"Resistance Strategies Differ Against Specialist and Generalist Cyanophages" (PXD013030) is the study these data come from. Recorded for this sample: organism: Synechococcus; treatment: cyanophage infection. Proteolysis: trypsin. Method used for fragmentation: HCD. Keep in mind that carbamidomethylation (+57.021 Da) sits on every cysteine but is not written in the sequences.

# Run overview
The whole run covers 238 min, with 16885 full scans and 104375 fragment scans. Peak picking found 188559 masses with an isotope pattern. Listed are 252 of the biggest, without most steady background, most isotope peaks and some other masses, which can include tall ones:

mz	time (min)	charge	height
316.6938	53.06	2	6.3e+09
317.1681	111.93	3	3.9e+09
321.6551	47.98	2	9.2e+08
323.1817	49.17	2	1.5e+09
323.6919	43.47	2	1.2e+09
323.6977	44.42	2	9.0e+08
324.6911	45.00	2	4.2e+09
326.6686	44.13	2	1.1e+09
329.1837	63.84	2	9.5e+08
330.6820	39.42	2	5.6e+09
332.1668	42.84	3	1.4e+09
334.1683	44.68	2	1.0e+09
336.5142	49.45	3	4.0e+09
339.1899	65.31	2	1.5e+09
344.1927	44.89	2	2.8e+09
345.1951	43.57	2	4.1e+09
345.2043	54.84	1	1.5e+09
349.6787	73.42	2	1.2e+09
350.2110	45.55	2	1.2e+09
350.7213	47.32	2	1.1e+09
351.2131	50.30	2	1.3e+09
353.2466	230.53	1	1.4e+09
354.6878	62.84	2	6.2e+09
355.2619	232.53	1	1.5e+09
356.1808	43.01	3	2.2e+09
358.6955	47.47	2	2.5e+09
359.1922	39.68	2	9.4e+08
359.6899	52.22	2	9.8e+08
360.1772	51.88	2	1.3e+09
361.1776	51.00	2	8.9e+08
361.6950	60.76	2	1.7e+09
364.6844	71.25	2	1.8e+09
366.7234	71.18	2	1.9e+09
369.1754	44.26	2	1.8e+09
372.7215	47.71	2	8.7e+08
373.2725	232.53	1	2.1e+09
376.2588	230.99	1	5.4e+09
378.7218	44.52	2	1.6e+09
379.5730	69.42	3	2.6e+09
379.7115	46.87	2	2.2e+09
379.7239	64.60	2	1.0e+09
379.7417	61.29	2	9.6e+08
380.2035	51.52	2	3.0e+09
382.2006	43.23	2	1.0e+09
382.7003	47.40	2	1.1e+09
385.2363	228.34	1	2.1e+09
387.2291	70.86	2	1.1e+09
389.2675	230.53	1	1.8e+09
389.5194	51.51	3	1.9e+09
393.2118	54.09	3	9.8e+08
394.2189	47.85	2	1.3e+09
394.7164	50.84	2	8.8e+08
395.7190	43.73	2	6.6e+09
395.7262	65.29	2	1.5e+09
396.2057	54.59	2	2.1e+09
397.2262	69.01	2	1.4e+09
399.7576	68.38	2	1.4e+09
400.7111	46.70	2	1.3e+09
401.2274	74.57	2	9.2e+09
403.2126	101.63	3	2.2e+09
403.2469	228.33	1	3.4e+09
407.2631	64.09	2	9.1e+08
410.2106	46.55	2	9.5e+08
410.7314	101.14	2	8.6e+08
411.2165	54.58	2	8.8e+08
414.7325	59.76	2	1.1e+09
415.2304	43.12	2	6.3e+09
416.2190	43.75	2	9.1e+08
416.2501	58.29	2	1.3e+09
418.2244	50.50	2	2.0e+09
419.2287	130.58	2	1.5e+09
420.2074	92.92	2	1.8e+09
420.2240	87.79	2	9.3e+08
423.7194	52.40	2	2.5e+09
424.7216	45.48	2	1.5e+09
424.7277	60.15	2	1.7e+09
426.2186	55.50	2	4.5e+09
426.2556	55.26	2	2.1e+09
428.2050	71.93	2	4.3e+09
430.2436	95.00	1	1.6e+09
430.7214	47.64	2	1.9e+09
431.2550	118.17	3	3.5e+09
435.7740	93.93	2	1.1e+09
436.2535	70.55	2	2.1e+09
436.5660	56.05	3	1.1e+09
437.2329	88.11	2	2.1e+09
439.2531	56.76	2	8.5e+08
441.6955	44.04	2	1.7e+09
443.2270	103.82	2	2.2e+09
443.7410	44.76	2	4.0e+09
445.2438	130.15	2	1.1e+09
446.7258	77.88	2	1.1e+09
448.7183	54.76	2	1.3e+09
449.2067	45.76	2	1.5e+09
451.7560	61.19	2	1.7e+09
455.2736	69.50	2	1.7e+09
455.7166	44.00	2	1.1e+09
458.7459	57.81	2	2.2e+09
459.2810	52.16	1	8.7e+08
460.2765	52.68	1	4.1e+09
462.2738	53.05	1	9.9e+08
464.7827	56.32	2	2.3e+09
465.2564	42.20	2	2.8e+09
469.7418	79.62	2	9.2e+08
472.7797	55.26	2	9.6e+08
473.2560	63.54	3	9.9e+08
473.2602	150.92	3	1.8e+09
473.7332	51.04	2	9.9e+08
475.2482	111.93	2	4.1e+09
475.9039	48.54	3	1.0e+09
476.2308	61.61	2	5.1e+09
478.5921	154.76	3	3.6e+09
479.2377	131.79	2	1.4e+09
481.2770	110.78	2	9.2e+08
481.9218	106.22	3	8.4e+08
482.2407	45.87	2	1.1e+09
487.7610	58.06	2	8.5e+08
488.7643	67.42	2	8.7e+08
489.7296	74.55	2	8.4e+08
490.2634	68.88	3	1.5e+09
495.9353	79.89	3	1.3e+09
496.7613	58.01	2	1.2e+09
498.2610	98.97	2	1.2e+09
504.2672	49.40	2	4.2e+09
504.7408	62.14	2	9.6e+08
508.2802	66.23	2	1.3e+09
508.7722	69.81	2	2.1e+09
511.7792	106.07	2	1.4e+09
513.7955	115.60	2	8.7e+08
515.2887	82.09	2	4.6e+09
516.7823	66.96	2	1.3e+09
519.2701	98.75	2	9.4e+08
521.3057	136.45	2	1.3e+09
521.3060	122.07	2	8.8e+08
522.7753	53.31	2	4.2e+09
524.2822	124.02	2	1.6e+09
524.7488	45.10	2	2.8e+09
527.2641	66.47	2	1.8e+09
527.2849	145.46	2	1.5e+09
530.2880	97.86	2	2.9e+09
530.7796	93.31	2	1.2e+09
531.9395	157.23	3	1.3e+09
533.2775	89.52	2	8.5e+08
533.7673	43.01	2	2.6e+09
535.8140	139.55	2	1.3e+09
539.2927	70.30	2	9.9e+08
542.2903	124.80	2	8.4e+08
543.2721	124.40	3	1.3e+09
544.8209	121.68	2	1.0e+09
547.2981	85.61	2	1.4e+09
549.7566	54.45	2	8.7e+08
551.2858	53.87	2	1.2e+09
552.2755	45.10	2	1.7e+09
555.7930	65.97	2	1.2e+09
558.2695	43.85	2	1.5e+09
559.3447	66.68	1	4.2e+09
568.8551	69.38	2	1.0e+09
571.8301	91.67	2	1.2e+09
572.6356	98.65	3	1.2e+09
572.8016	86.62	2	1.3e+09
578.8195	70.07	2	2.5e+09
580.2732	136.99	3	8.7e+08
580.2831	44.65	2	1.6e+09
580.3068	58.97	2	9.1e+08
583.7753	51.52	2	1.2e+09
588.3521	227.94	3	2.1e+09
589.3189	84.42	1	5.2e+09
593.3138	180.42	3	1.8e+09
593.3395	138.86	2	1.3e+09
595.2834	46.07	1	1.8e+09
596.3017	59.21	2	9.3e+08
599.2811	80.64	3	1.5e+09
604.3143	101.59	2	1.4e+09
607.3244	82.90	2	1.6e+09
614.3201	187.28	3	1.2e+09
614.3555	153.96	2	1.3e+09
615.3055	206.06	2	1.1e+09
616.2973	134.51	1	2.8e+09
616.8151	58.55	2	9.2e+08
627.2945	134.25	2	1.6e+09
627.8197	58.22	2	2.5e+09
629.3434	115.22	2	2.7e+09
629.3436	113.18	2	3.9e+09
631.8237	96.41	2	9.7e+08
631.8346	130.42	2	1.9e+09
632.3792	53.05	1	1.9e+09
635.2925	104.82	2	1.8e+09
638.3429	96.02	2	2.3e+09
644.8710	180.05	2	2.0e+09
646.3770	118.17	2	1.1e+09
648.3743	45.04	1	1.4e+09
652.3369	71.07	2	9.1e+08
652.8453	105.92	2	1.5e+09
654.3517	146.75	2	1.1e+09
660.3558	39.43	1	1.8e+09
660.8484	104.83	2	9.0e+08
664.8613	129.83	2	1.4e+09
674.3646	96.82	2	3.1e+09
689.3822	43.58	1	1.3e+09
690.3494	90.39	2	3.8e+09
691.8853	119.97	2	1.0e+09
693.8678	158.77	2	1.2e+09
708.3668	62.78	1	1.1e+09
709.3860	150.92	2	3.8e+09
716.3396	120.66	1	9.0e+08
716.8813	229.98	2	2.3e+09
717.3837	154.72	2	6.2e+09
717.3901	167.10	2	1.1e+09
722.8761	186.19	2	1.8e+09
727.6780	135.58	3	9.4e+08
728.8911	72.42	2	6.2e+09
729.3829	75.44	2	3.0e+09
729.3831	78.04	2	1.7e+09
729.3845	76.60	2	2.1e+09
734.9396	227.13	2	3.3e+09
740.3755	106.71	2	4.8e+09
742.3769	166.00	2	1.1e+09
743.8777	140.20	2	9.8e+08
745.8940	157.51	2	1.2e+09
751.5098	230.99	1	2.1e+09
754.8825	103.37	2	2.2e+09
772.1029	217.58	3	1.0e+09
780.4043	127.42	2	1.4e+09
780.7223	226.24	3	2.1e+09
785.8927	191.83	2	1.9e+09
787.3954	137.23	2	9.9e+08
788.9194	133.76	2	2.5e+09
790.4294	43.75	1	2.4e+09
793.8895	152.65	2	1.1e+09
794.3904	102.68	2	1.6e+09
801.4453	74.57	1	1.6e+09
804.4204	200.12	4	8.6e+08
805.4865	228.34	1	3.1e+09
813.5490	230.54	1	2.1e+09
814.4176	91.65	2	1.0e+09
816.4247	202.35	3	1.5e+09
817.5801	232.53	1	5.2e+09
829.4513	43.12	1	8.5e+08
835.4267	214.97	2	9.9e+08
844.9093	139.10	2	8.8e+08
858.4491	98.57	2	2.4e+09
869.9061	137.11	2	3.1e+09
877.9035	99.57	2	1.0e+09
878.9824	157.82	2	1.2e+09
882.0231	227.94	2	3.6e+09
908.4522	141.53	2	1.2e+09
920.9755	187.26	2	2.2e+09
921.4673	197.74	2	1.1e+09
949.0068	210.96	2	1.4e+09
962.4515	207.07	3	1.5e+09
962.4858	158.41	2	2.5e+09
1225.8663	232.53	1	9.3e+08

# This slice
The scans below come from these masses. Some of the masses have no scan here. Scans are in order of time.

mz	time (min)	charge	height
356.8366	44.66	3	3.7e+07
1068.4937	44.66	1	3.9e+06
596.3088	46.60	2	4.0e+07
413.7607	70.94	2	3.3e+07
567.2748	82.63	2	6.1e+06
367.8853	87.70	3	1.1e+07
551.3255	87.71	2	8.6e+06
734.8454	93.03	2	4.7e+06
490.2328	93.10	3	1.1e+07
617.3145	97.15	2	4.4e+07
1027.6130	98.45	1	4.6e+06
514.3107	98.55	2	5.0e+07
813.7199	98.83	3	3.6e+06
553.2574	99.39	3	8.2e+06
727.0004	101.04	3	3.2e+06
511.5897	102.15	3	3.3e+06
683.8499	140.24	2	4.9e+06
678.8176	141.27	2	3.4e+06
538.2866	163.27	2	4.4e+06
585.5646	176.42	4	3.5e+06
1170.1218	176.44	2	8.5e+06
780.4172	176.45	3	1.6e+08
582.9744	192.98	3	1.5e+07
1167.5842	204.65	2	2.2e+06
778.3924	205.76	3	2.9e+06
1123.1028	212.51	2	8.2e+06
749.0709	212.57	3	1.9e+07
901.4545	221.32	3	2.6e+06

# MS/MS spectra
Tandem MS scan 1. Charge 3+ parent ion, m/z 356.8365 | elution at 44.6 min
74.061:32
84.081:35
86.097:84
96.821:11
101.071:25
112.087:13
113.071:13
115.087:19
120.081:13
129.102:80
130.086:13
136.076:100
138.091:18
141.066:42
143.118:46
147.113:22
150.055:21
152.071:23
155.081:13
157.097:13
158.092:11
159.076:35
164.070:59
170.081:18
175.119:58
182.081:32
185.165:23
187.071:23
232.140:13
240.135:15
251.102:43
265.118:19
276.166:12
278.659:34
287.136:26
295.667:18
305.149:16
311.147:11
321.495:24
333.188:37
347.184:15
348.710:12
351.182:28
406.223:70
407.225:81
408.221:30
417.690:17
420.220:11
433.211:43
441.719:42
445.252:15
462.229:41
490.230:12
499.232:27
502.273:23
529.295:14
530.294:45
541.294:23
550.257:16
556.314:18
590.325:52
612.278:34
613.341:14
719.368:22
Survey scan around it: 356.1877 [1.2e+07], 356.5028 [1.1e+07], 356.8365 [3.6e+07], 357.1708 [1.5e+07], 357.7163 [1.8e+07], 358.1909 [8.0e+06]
Ions assigned: 74.061 (Imm-T), 84.081 (Imm-K-17), 112.087 (Imm-R-17), 136.076 (Imm-Y), 158.092 (y1-17), 159.076 (a2), 175.119 (y1), 187.071 (b2), 232.140 (y2), 295.667 (y5^2), 333.188 (y3), 351.182 (y6-18^2), 441.719 (y7^2), 462.229 (y4), 490.230 (y8-18^2), 499.232 (y8^2), 590.325 (y5), 719.368 (y6)
Plausible peptides:
  ADYEKETGR: confident, 99%

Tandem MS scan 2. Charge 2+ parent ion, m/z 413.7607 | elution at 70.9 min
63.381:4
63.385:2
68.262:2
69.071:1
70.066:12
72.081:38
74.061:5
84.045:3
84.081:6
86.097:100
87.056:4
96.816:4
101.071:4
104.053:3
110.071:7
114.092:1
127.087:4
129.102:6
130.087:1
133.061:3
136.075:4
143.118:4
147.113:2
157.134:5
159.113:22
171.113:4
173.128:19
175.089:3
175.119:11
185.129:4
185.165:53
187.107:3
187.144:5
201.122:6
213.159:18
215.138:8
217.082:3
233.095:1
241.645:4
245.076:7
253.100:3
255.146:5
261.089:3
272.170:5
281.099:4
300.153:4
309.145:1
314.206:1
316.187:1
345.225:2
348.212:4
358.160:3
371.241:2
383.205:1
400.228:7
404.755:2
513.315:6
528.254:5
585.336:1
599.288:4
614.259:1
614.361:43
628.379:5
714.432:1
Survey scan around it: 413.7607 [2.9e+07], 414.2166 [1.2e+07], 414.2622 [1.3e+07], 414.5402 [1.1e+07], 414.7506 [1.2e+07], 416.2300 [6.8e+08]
Ions assigned: 70.066 (Imm-P), 72.081 (Imm-V), 74.061 (Imm-T), 84.045 (Imm-Q-17), 86.097 (Imm-L/I), 101.071 (Imm-Q), 173.128 (internal-VT-28), 175.119 (y1), 185.165 (a2), 187.144 (internal-TL-28), 201.122 (internal-VT), 213.159 (b2), 215.138 (internal-TL), 255.146 (y2-17), 272.170 (y2), 314.206 (b3), 348.212 (y6-18^2), 383.205 (y3-17), 400.228 (y3), 404.755 (precursor-18^2), 513.315 (y4), 614.361 (y5)
Plausible peptides:
  LVTLQPR: probable, 95%

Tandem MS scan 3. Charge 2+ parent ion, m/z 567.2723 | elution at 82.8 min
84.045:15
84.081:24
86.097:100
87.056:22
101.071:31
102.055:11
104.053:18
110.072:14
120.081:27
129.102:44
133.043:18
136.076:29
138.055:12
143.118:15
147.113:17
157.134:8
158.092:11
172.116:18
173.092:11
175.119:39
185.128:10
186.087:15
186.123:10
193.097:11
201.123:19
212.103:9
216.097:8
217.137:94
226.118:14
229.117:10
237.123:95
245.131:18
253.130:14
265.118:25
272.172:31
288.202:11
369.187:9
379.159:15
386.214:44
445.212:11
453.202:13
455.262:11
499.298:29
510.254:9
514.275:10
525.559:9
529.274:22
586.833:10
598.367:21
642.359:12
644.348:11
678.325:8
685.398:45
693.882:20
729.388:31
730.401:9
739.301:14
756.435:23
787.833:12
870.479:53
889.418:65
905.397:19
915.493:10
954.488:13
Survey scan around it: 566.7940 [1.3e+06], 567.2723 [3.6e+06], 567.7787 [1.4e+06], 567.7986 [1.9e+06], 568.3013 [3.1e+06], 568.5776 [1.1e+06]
Ions assigned: 84.045 (Imm-E-18), 86.097 (Imm-L/I), 101.071 (Imm-Q), 102.055 (Imm-E), 104.053 (Imm-M), 133.043 (Imm-C(cam)), 158.092 (y1-17), 175.119 (y1), 217.137 (a2), 245.131 (b2), 272.172 (y2), 445.212 (y7^2), 529.274 (y4), 642.359 (y5), 729.388 (y6), 889.418 (y7)
Plausible peptides:
  MICSIQEPR: confident, 99%

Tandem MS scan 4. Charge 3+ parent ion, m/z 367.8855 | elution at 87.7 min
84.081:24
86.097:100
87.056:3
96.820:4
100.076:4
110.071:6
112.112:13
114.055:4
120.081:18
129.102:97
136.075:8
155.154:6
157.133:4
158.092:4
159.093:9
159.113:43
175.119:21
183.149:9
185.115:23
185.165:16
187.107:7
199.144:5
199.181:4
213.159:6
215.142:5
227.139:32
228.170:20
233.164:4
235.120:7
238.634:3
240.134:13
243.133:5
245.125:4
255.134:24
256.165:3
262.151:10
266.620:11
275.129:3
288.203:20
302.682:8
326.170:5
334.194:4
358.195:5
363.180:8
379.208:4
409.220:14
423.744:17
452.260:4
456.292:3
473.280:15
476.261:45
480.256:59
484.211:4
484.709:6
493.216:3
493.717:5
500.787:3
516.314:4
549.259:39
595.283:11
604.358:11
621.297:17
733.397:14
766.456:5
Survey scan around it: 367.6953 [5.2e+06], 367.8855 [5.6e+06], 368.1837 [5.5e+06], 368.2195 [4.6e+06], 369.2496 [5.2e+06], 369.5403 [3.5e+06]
Ions assigned: 86.097 (Imm-L/I), 110.071 (Imm-H), 158.092 (y1-17), 175.119 (y1), 288.203 (y2), 334.194 (y8^3), 452.260 (y7^2), 500.787 (y8^2), 516.314 (y4), 766.456 (y6)
Plausible peptides:
  VPHHLLDLR with an M+2 precursor: probable, 90%

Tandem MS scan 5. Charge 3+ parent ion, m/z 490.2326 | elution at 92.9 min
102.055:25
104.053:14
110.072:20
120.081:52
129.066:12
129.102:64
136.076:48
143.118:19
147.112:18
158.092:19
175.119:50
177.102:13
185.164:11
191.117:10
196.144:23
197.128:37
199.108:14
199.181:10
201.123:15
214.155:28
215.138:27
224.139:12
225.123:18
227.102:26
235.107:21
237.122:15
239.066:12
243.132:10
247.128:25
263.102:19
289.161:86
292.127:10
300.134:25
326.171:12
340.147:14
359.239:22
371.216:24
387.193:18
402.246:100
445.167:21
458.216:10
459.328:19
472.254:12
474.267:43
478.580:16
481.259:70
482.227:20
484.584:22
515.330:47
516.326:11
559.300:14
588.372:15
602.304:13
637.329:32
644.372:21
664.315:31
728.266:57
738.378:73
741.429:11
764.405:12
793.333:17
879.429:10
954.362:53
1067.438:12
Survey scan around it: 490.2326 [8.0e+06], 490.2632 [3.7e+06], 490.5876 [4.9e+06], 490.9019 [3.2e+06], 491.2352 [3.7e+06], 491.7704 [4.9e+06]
Ions assigned: 102.055 (Imm-E), 104.053 (Imm-M), 110.072 (Imm-H), 158.092 (y1-17), 175.119 (y1), 289.161 (y3), 371.216 (y7^2), 402.246 (y4), 515.330 (y5), 644.372 (y6), 728.266 (b7), 741.429 (y7), 954.362 (b9), 1067.438 (b10)
Plausible peptides:
  MSEHN[Deamidated]GAPEILGGR: likely, 80%

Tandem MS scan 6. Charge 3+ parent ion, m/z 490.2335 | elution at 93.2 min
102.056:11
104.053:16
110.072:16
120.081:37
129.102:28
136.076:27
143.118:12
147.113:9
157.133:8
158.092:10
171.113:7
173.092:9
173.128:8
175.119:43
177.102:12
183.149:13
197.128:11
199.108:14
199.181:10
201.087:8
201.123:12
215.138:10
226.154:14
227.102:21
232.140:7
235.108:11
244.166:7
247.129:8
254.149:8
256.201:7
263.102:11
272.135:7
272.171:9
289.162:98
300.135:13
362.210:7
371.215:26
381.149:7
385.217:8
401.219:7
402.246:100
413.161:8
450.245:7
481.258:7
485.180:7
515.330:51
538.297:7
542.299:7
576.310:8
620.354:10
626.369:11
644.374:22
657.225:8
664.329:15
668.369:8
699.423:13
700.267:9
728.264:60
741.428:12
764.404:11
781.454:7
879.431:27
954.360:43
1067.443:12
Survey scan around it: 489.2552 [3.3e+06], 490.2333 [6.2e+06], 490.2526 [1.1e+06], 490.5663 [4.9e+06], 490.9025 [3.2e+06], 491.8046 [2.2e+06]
Ions assigned: 102.056 (Imm-E), 104.053 (Imm-M), 110.072 (Imm-H), 143.118 (internal-LG-28), 158.092 (y1-17), 171.113 (internal-LG), 175.119 (y1), 199.108 (internal-PE-28), 227.102 (internal-PE), 232.140 (y2), 272.135 (y3-17), 289.162 (y3), 362.210 (y7-18^2), 371.215 (y7^2), 381.149 (internal-HN[Deamidated]GA), 385.217 (y4-17), 402.246 (y4), 413.161 (b8^2), 485.180 (b4), 515.330 (y5), 644.374 (y6), 657.225 (b6), 700.267 (a7), 728.264 (b7), 741.428 (y7), 954.360 (b9), 1067.443 (b10)
Plausible peptides:
  MSEHN[Deamidated]GAPEILGGR: probable, 95%

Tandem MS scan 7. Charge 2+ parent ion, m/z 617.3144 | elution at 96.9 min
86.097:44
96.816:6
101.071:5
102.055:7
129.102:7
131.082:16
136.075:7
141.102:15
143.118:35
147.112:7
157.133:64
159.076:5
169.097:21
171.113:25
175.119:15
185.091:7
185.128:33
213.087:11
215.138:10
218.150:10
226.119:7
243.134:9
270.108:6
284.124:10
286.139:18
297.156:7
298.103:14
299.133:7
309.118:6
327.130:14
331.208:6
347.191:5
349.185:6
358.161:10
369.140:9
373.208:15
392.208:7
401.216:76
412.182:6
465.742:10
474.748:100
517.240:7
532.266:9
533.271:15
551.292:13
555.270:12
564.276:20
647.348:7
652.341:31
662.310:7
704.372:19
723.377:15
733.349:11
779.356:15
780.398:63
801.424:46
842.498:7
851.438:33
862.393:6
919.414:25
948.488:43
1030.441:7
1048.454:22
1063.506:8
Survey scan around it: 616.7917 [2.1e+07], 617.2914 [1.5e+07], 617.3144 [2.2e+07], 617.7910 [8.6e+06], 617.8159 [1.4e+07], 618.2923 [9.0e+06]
Ions assigned: 86.097 (Imm-L/I), 131.082 (internal-TG-28), 136.075 (Imm-Y), 141.102 (internal-PA-28), 143.118 (a2), 159.076 (internal-TG), 169.097 (internal-PA), 171.113 (b2), 175.119 (y1), 185.091 (internal-DP-28), 213.087 (internal-DP), 226.119 (internal-PAG), 284.124 (internal-DPA), 286.139 (b3), 297.156 (internal-PAGA), 331.208 (y3), 465.742 (y10-18^2), 474.748 (y10^2), 532.266 (y11^2), 551.292 (y5), 564.276 (b7-18), 652.341 (y6), 723.377 (y7), 780.398 (y8), 851.438 (y9), 948.488 (y10), 1063.506 (y11)
Plausible peptides:
  GLDPAGATGYGVR: confident, 99%
Probably mixed in: ALEGEAEWEAK, charge 2, m/z 616.79; its peaks: 147.112 (y1), 185.128 (b2), 218.150 (y2), 347.191 (y3), 533.271 (y4), 662.310 (y5), 733.349 (y6), 862.393 (y7), 919.414 (y8), 1048.454 (y9)

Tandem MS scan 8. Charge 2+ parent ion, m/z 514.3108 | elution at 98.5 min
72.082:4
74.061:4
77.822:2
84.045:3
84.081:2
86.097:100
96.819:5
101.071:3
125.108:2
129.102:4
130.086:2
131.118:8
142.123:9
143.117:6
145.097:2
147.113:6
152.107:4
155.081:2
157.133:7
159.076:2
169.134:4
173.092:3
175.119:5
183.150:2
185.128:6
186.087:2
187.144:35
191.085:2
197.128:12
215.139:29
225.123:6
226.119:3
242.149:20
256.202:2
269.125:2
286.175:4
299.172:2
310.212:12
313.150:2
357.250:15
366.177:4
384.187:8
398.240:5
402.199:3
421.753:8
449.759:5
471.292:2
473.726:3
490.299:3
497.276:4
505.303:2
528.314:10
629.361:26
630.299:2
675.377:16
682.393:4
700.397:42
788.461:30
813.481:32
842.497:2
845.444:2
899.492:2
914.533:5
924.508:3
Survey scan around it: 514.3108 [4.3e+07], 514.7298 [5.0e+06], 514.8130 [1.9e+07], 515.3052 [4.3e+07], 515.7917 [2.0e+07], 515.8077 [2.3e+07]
Ions assigned: 74.061 (Imm-T), 84.081 (Imm-K-17), 86.097 (Imm-L/I), 129.102 (y1-18), 130.086 (y1-17), 145.097 (internal-AT-28), 147.113 (y1), 155.081 (internal-AT-18), 157.133 (internal-IA-28), 159.076 (internal-TG), 173.092 (internal-AT), 185.128 (internal-IA), 187.144 (a2), 197.128 (b2-18), 215.139 (b2), 269.125 (internal-GNP), 286.175 (internal-TIA), 310.212 (b3-18), 357.250 (y3), 398.240 (y8-18^2), 471.292 (y4), 505.303 (precursor-18^2), 528.314 (y5), 629.361 (y6), 682.393 (y7-18), 700.397 (y7), 813.481 (y8), 914.533 (y9)
Plausible peptides:
  LTIATGNPIK: confident, 99%

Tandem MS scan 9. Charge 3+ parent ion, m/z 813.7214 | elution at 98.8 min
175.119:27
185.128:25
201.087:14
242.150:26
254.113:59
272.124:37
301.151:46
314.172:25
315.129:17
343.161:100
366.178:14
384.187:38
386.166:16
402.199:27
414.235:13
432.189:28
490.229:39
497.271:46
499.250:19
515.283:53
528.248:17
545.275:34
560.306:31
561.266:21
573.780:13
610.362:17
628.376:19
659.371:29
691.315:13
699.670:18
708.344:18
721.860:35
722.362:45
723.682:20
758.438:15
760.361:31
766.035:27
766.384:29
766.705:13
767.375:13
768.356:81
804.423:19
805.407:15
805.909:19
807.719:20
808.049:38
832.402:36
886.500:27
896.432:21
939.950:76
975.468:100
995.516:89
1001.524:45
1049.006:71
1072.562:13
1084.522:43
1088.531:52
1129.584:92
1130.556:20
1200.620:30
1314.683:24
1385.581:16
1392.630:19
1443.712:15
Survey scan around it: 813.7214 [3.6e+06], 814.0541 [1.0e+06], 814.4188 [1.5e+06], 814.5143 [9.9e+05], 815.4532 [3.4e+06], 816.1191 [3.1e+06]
Ions assigned: 175.119 (y1), 254.113 (b2-18), 272.124 (b2), 343.161 (b3), 490.229 (b4), 561.266 (b5), 573.780 (y10^2), 699.670 (y18^3), 760.361 (y7), 766.035 (y20^3), 768.356 (y13^2), 807.719 (precursor-18^3), 808.049 (precursor-17^3), 832.402 (y14^2), 896.432 (y15^2), 939.950 (y16^2), 975.468 (y17^2), 1049.006 (y18^2), 1084.522 (y19^2)
Plausible peptides:
  [Acetyl]-TQAFASQKPYETERDTASPNR: confident, 99%

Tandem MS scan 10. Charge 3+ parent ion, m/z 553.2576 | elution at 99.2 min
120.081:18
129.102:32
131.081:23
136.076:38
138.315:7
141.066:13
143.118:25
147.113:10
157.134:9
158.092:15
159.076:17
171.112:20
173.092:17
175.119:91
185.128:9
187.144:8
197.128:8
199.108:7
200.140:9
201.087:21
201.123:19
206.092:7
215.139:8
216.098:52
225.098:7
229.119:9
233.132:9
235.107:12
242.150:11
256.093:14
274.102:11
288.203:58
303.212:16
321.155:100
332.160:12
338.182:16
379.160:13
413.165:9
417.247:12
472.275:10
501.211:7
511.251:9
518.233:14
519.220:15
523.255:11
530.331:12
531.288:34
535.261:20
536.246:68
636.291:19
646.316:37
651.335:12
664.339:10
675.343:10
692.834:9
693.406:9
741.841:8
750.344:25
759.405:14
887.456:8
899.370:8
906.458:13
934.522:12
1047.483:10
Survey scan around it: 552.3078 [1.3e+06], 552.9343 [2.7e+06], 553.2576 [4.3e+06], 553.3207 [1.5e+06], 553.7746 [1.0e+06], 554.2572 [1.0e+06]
Ions assigned: 131.081 (a2), 141.066 (b2-18), 158.092 (y1-17), 159.076 (b2), 175.119 (y1), 256.093 (b3-18), 274.102 (b3), 288.203 (y2), 338.182 (internal-LSH), 531.288 (y5), 636.291 (y11^2), 646.316 (y6), 692.834 (y12^2), 741.841 (y13-17^2), 750.344 (y13^2), 759.405 (y7), 887.456 (y8), 899.370 (b8), 1047.483 (y9)
Plausible peptides:
  GTDLSHCQLDGADLR: confident, 99%

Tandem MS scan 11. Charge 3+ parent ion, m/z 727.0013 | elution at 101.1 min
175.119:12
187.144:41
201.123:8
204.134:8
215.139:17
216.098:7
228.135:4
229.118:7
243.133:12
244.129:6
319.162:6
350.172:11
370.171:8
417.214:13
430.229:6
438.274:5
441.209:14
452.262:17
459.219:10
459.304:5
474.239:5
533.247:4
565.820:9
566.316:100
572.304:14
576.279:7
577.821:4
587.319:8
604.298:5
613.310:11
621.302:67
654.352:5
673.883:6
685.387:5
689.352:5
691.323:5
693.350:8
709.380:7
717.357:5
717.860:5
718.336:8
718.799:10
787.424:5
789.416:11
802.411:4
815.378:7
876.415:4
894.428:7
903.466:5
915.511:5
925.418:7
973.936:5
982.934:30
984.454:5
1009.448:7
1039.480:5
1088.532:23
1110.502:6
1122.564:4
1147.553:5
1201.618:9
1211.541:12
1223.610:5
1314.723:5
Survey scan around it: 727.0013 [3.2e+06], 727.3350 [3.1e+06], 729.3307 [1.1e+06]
Ions assigned: 187.144 (a2), 215.139 (b2), 459.304 (y4), 693.350 (y12^2), 815.378 (y14^2), 925.418 (y16^2), 973.936 (y17-18^2), 982.934 (y17^2), 1039.480 (y18^2)
Plausible peptides:
  TIDGYEDN[Deamidated]GNKYAYDVGRK: possible, 55%
  TIDGYEDNGN[Deamidated]KYAYDVGRK: unlikely, 20%

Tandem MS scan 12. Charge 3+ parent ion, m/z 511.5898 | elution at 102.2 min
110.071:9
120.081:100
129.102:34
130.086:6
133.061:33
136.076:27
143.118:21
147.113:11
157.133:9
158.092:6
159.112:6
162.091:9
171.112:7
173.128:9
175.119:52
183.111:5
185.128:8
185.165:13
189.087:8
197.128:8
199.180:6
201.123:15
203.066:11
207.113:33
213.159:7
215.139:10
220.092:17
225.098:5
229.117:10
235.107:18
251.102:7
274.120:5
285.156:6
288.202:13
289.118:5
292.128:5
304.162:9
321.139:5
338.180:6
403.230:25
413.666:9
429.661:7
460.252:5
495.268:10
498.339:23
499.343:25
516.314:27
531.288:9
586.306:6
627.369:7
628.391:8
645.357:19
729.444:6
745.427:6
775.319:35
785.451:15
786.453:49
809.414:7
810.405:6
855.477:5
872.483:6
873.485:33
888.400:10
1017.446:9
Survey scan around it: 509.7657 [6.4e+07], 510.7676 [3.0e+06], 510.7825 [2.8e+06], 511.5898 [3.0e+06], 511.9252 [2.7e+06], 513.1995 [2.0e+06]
Ions assigned: 158.092 (y1-17), 159.112 (a2), 175.119 (y1), 304.162 (y2), 403.230 (y3), 516.314 (y4), 645.357 (y5), 775.319 (b7), 888.400 (b8), 1017.446 (b9)
Plausible peptides:
  SVRDDSDLELVER: confident, 99%

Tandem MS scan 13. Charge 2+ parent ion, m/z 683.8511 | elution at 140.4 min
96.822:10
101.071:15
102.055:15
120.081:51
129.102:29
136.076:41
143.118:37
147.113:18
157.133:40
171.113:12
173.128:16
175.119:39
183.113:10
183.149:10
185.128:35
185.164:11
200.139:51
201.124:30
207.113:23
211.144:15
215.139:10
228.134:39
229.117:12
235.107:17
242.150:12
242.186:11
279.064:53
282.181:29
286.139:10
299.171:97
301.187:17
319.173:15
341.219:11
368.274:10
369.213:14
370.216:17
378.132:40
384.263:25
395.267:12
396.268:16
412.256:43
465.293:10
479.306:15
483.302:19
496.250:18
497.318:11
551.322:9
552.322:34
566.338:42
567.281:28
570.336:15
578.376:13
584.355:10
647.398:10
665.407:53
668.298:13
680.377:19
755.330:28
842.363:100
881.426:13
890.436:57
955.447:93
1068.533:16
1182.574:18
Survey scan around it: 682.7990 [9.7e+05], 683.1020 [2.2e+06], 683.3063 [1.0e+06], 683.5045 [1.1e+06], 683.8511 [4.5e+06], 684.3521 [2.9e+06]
Ions assigned: 120.081 (Imm-F), 157.133 (a2), 175.119 (y1), 185.128 (b2), 299.171 (b3), 319.173 (y3), 341.219 (internal-INI), 384.263 (a4), 412.256 (b4), 668.298 (y6), 755.330 (y7), 842.363 (y8), 955.447 (y9), 1068.533 (y10), 1182.574 (y11)
Plausible peptides:
  AINIISSSFDSGR: confident, 99%

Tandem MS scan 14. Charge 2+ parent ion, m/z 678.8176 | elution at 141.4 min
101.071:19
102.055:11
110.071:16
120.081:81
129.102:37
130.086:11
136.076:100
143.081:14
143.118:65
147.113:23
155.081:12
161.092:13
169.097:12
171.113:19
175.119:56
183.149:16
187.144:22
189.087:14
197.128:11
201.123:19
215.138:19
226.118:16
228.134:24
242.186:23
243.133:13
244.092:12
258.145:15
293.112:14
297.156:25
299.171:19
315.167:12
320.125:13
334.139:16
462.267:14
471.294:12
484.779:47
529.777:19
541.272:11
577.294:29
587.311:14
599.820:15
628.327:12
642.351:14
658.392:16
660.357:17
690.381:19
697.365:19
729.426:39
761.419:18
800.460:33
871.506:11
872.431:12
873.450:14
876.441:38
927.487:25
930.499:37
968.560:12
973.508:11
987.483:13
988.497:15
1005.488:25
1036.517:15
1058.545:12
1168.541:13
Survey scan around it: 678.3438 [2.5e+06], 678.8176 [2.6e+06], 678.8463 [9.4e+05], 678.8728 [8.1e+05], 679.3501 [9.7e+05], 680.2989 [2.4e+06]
Ions assigned: 102.055 (Imm-E), 136.076 (Imm-Y), 161.092 (a2), 175.119 (y1), 189.087 (b2), 334.139 (b3-18), 462.267 (y4), 577.294 (y5), 690.381 (y6), 761.419 (y7), 876.441 (y8), 987.483 (y9-18), 1005.488 (y9), 1168.541 (y10)
Plausible peptides:
  TSYEDAIN[Deamidated]SLSR: confident, 99%

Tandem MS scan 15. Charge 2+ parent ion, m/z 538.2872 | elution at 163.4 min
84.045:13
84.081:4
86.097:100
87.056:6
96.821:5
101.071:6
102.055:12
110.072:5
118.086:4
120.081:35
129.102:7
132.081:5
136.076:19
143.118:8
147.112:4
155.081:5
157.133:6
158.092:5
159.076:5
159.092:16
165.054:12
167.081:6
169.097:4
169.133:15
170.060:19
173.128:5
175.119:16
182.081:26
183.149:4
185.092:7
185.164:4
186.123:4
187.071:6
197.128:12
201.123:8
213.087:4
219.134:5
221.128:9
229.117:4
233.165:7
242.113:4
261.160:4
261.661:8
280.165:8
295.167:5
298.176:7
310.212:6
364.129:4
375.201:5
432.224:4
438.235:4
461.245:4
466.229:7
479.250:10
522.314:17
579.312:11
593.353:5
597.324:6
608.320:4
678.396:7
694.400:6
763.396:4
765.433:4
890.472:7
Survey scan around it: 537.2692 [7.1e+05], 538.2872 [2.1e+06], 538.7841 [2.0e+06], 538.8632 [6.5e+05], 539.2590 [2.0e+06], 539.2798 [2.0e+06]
Ions assigned: 84.045 (Imm-E-18), 86.097 (Imm-L/I), 102.055 (a1), 136.076 (Imm-Y), 159.076 (a2), 182.081 (y1), 187.071 (b2), 280.165 (internal-TPV-18), 295.167 (y2), 298.176 (internal-TPV), 310.212 (internal-PVL), 461.245 (y4-18), 466.229 (b5-18), 479.250 (y4), 579.312 (b6-18), 597.324 (b6), 763.396 (b8-18)
Plausible peptides:
  EGTPVLPSIY: likely, 70%

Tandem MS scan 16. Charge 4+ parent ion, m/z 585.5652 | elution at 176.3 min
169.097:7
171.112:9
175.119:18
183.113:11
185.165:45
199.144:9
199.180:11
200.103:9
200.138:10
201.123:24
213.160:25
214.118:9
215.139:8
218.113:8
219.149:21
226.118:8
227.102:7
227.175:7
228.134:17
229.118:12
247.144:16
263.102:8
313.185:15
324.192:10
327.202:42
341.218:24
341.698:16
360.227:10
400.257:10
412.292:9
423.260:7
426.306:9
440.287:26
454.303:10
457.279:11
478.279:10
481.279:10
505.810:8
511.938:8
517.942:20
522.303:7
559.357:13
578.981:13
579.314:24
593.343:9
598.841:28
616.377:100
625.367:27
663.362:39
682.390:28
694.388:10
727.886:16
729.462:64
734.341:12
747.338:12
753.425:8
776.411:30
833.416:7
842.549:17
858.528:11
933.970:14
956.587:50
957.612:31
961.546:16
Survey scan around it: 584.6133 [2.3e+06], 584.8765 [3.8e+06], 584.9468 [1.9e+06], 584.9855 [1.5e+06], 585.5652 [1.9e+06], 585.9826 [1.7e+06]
Ions assigned: 175.119 (y1), 219.149 (a2), 247.144 (b2), 360.227 (b3), 505.810 (y8^2), 517.942 (y13^3), 598.841 (y10^2), 663.362 (y11^2), 727.886 (y12^2), 776.411 (y13^2), 933.970 (y17^2)
Plausible peptides:
  FVLIGSGNPEEGELRPQLLDR: confident, 99%
Probably mixed in: VINLLGGTIIR, charge 2, m/z 584.87; its peaks: 213.160 (b2), 327.202 (b3), 440.287 (b4), 559.357 (y5), 616.377 (y6), 729.462 (y7), 842.549 (y8), 956.587 (y9)

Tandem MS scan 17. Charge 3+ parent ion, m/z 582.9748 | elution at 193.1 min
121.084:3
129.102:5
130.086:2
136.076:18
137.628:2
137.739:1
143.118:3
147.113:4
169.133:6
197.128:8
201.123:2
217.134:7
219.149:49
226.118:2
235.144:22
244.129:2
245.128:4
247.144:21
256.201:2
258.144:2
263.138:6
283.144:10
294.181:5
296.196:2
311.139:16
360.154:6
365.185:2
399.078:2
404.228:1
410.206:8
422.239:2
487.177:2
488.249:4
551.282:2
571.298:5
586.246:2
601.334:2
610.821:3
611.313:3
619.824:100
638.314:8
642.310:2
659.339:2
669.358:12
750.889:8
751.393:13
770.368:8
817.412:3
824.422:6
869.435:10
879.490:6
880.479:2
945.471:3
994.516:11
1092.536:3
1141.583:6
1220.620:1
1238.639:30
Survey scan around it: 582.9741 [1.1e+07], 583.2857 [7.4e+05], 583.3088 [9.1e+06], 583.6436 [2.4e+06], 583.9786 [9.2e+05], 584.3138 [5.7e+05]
Ions assigned: 129.102 (y1-18), 130.086 (y1-17), 136.076 (Imm-Y), 147.113 (y1), 169.133 (internal-VP-28), 197.128 (internal-VP), 201.123 (internal-LS), 217.134 (internal-PF-28), 219.149 (a2), 235.144 (internal-YV-28), 244.129 (internal-DK), 245.128 (internal-PF), 247.144 (b2), 263.138 (internal-YV), 283.144 (internal-FY-28), 294.181 (y2), 311.139 (internal-FY), 360.154 (internal-PFD), 404.228 (y3-18), 410.206 (b3), 422.239 (y3), 488.249 (internal-PFDK), 551.282 (y4), 571.298 (y9^2), 601.334 (internal-PFDKL), 610.821 (y10-18^2), 611.313 (y10-17^2), 619.824 (y10^2), 638.314 (y5), 669.358 (y11^2), 750.889 (y12^2), 751.393 (y6), 824.422 (y13^2), 879.490 (y7), 994.516 (y8), 1141.583 (y9), 1220.620 (y10-18), 1238.639 (y10)
Plausible peptides:
  VFYVPFDKLSEQFK: confident, 99%

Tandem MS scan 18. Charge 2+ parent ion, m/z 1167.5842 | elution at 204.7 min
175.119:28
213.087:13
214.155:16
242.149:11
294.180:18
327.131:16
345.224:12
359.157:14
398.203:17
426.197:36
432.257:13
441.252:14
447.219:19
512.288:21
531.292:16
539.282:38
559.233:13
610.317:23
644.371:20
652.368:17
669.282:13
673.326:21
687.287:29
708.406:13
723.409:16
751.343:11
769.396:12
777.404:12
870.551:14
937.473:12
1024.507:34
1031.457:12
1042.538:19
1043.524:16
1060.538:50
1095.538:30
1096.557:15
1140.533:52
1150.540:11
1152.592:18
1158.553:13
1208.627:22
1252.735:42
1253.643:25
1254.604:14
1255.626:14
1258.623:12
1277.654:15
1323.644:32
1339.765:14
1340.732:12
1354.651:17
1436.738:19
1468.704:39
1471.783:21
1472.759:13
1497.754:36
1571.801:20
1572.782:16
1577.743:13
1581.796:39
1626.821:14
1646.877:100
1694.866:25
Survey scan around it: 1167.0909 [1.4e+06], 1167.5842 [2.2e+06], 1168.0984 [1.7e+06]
Ions assigned: 175.119 (y1), 359.157 (internal-TEQ), 432.257 (y4), 559.233 (b5), 669.282 (b6-18), 687.287 (b6), 708.406 (y6), 937.473 (y8), 1024.507 (y9), 1095.538 (y10), 1208.627 (y11), 1323.644 (y12), 1436.738 (y13), 1646.877 (y15)
Plausible peptides:
  AETEQQPLLDLASNDYLGLSR with an M+1 precursor: confident, 99%

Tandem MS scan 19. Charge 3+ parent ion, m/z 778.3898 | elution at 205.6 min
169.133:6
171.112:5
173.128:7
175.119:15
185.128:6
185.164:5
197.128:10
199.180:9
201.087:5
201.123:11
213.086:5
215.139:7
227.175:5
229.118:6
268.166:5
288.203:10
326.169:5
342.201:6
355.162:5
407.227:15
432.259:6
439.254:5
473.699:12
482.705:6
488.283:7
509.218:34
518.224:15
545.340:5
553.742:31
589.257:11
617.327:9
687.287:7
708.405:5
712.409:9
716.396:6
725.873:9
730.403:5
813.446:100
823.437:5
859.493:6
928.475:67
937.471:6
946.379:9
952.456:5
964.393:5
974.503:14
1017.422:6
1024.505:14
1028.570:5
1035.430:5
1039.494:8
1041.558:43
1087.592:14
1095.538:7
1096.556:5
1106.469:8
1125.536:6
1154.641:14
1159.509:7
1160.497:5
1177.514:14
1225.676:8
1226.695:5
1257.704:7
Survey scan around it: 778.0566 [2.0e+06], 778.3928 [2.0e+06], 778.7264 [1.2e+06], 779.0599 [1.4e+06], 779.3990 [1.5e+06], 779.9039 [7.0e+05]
Ions assigned: 175.119 (y1), 201.087 (b2), 432.259 (y4), 545.340 (y5), 687.287 (b6), 708.405 (y6), 823.437 (y7), 937.471 (y8), 1024.505 (y9), 1095.538 (y10), 1125.536 (b10)
Plausible peptides:
  AETEQQPLLDLASNDYLGLSR: probable, 90%
Probably mixed in: LTACGSSAESAAALLDPVEAELR, charge 3, m/z 777.72; its peaks: 215.139 (b2), 288.203 (y2), 488.283 (y4), 617.327 (y5), 716.396 (y6), 813.446 (y7), 928.475 (y8), 1041.558 (y9), 1154.641 (y10), 1177.514 (b13), 1225.676 (y11)

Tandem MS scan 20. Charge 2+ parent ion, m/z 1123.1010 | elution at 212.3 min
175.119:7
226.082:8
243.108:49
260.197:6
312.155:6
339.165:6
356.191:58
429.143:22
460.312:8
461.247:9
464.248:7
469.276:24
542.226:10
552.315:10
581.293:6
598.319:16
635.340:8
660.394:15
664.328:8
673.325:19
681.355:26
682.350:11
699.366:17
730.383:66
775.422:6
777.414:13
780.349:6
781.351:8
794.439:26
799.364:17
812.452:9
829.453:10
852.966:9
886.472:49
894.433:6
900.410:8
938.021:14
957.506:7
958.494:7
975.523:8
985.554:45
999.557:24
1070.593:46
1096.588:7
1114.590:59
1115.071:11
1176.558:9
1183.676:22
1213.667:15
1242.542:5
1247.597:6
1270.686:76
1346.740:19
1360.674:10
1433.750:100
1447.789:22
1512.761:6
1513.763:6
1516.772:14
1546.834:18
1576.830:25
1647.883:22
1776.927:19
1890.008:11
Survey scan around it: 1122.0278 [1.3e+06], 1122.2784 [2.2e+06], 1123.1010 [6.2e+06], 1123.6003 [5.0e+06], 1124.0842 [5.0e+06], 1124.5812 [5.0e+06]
Ions assigned: 226.082 (b2-17), 243.108 (b2), 260.197 (y2), 339.165 (b3-17), 356.191 (b3), 460.312 (y4), 469.276 (b4), 581.293 (b5-17), 598.319 (b5), 660.394 (y6), 681.355 (b6-18), 699.366 (b6), 775.422 (y7), 794.439 (b7-18), 812.452 (b7), 957.506 (b8-18), 958.494 (b8-17), 985.554 (y9), 1096.588 (y10-18), 1114.590 (y10), 1213.667 (y11), 1270.686 (y12), 1433.750 (y13), 1546.834 (y14), 1647.883 (y15), 1776.927 (y16), 1890.008 (y17)
Plausible peptides:
  NQLLETIYGVEPLDAETVIK: confident, 99%

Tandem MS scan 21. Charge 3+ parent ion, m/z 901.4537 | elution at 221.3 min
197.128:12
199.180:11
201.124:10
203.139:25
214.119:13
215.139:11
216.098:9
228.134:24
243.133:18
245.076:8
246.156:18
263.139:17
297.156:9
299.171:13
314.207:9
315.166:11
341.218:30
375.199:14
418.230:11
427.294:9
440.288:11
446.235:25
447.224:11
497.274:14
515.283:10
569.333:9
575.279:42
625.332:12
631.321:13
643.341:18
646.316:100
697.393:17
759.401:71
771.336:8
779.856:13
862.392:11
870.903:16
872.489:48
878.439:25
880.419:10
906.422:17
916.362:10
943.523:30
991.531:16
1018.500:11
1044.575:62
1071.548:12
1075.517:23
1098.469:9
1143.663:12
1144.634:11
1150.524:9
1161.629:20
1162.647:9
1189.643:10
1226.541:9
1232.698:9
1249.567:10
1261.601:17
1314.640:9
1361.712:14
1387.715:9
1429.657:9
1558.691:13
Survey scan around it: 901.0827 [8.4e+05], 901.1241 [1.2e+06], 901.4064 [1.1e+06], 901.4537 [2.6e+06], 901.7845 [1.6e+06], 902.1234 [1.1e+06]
Ions assigned: 201.124 (internal-SI), 216.098 (b2), 228.134 (internal-NL), 245.076 (internal-ED), 246.156 (y2), 297.156 (b3-18), 299.171 (internal-IQG), 315.166 (b3), 375.199 (y3), 446.235 (y4), 497.274 (b5-18), 515.283 (b5), 575.279 (y5), 625.332 (b6-18), 643.341 (b6), 646.316 (y6), 759.401 (y7), 872.489 (y8), 943.523 (y9), 1044.575 (y10), 1071.548 (b11), 1314.640 (b13), 1387.715 (y13), 1429.657 (b14), 1558.691 (b15)
Plausible peptides:
  QSVSIQGGSNLNEDEVTALLAEAEAR with an M+1 precursor: probable, 90%

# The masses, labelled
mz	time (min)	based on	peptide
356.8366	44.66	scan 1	ADYEKETGR
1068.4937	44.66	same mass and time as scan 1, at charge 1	ADYEKETGR
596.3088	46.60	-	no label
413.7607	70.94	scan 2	LVTLQPR
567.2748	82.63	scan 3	MICSIQEPR
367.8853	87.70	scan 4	VPHHLLDLR with an M+2 precursor
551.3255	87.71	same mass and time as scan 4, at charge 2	VPHHLLDLR with an M+2 precursor
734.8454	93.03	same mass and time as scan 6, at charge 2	MSEHN[Deamidated]GAPEILGGR
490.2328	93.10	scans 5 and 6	MSEHN[Deamidated]GAPEILGGR
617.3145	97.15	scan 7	GLDPAGATGYGVR
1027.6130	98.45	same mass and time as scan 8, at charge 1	LTIATGNPIK
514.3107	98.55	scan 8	LTIATGNPIK
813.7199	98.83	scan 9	[Acetyl]-TQAFASQKPYETERDTASPNR
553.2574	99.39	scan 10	GTDLSHCQLDGADLR
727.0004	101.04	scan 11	TIDGYEDN[Deamidated]GNKYAYDVGRK (uncertain)
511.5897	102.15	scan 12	SVRDDSDLELVER
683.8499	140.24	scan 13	AINIISSSFDSGR
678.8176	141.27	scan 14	TSYEDAIN[Deamidated]SLSR
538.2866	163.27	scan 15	EGTPVLPSIY (uncertain)
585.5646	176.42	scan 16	FVLIGSGNPEEGELRPQLLDR
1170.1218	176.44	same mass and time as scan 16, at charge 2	FVLIGSGNPEEGELRPQLLDR
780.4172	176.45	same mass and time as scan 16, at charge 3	FVLIGSGNPEEGELRPQLLDR
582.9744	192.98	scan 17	VFYVPFDKLSEQFK
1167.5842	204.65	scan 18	AETEQQPLLDLASNDYLGLSR with an M+1 precursor
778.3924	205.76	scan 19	AETEQQPLLDLASNDYLGLSR
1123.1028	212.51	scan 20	NQLLETIYGVEPLDAETVIK
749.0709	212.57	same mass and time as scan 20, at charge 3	NQLLETIYGVEPLDAETVIK
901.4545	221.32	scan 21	QSVSIQGGSNLNEDEVTALLAEAEAR with an M+1 precursor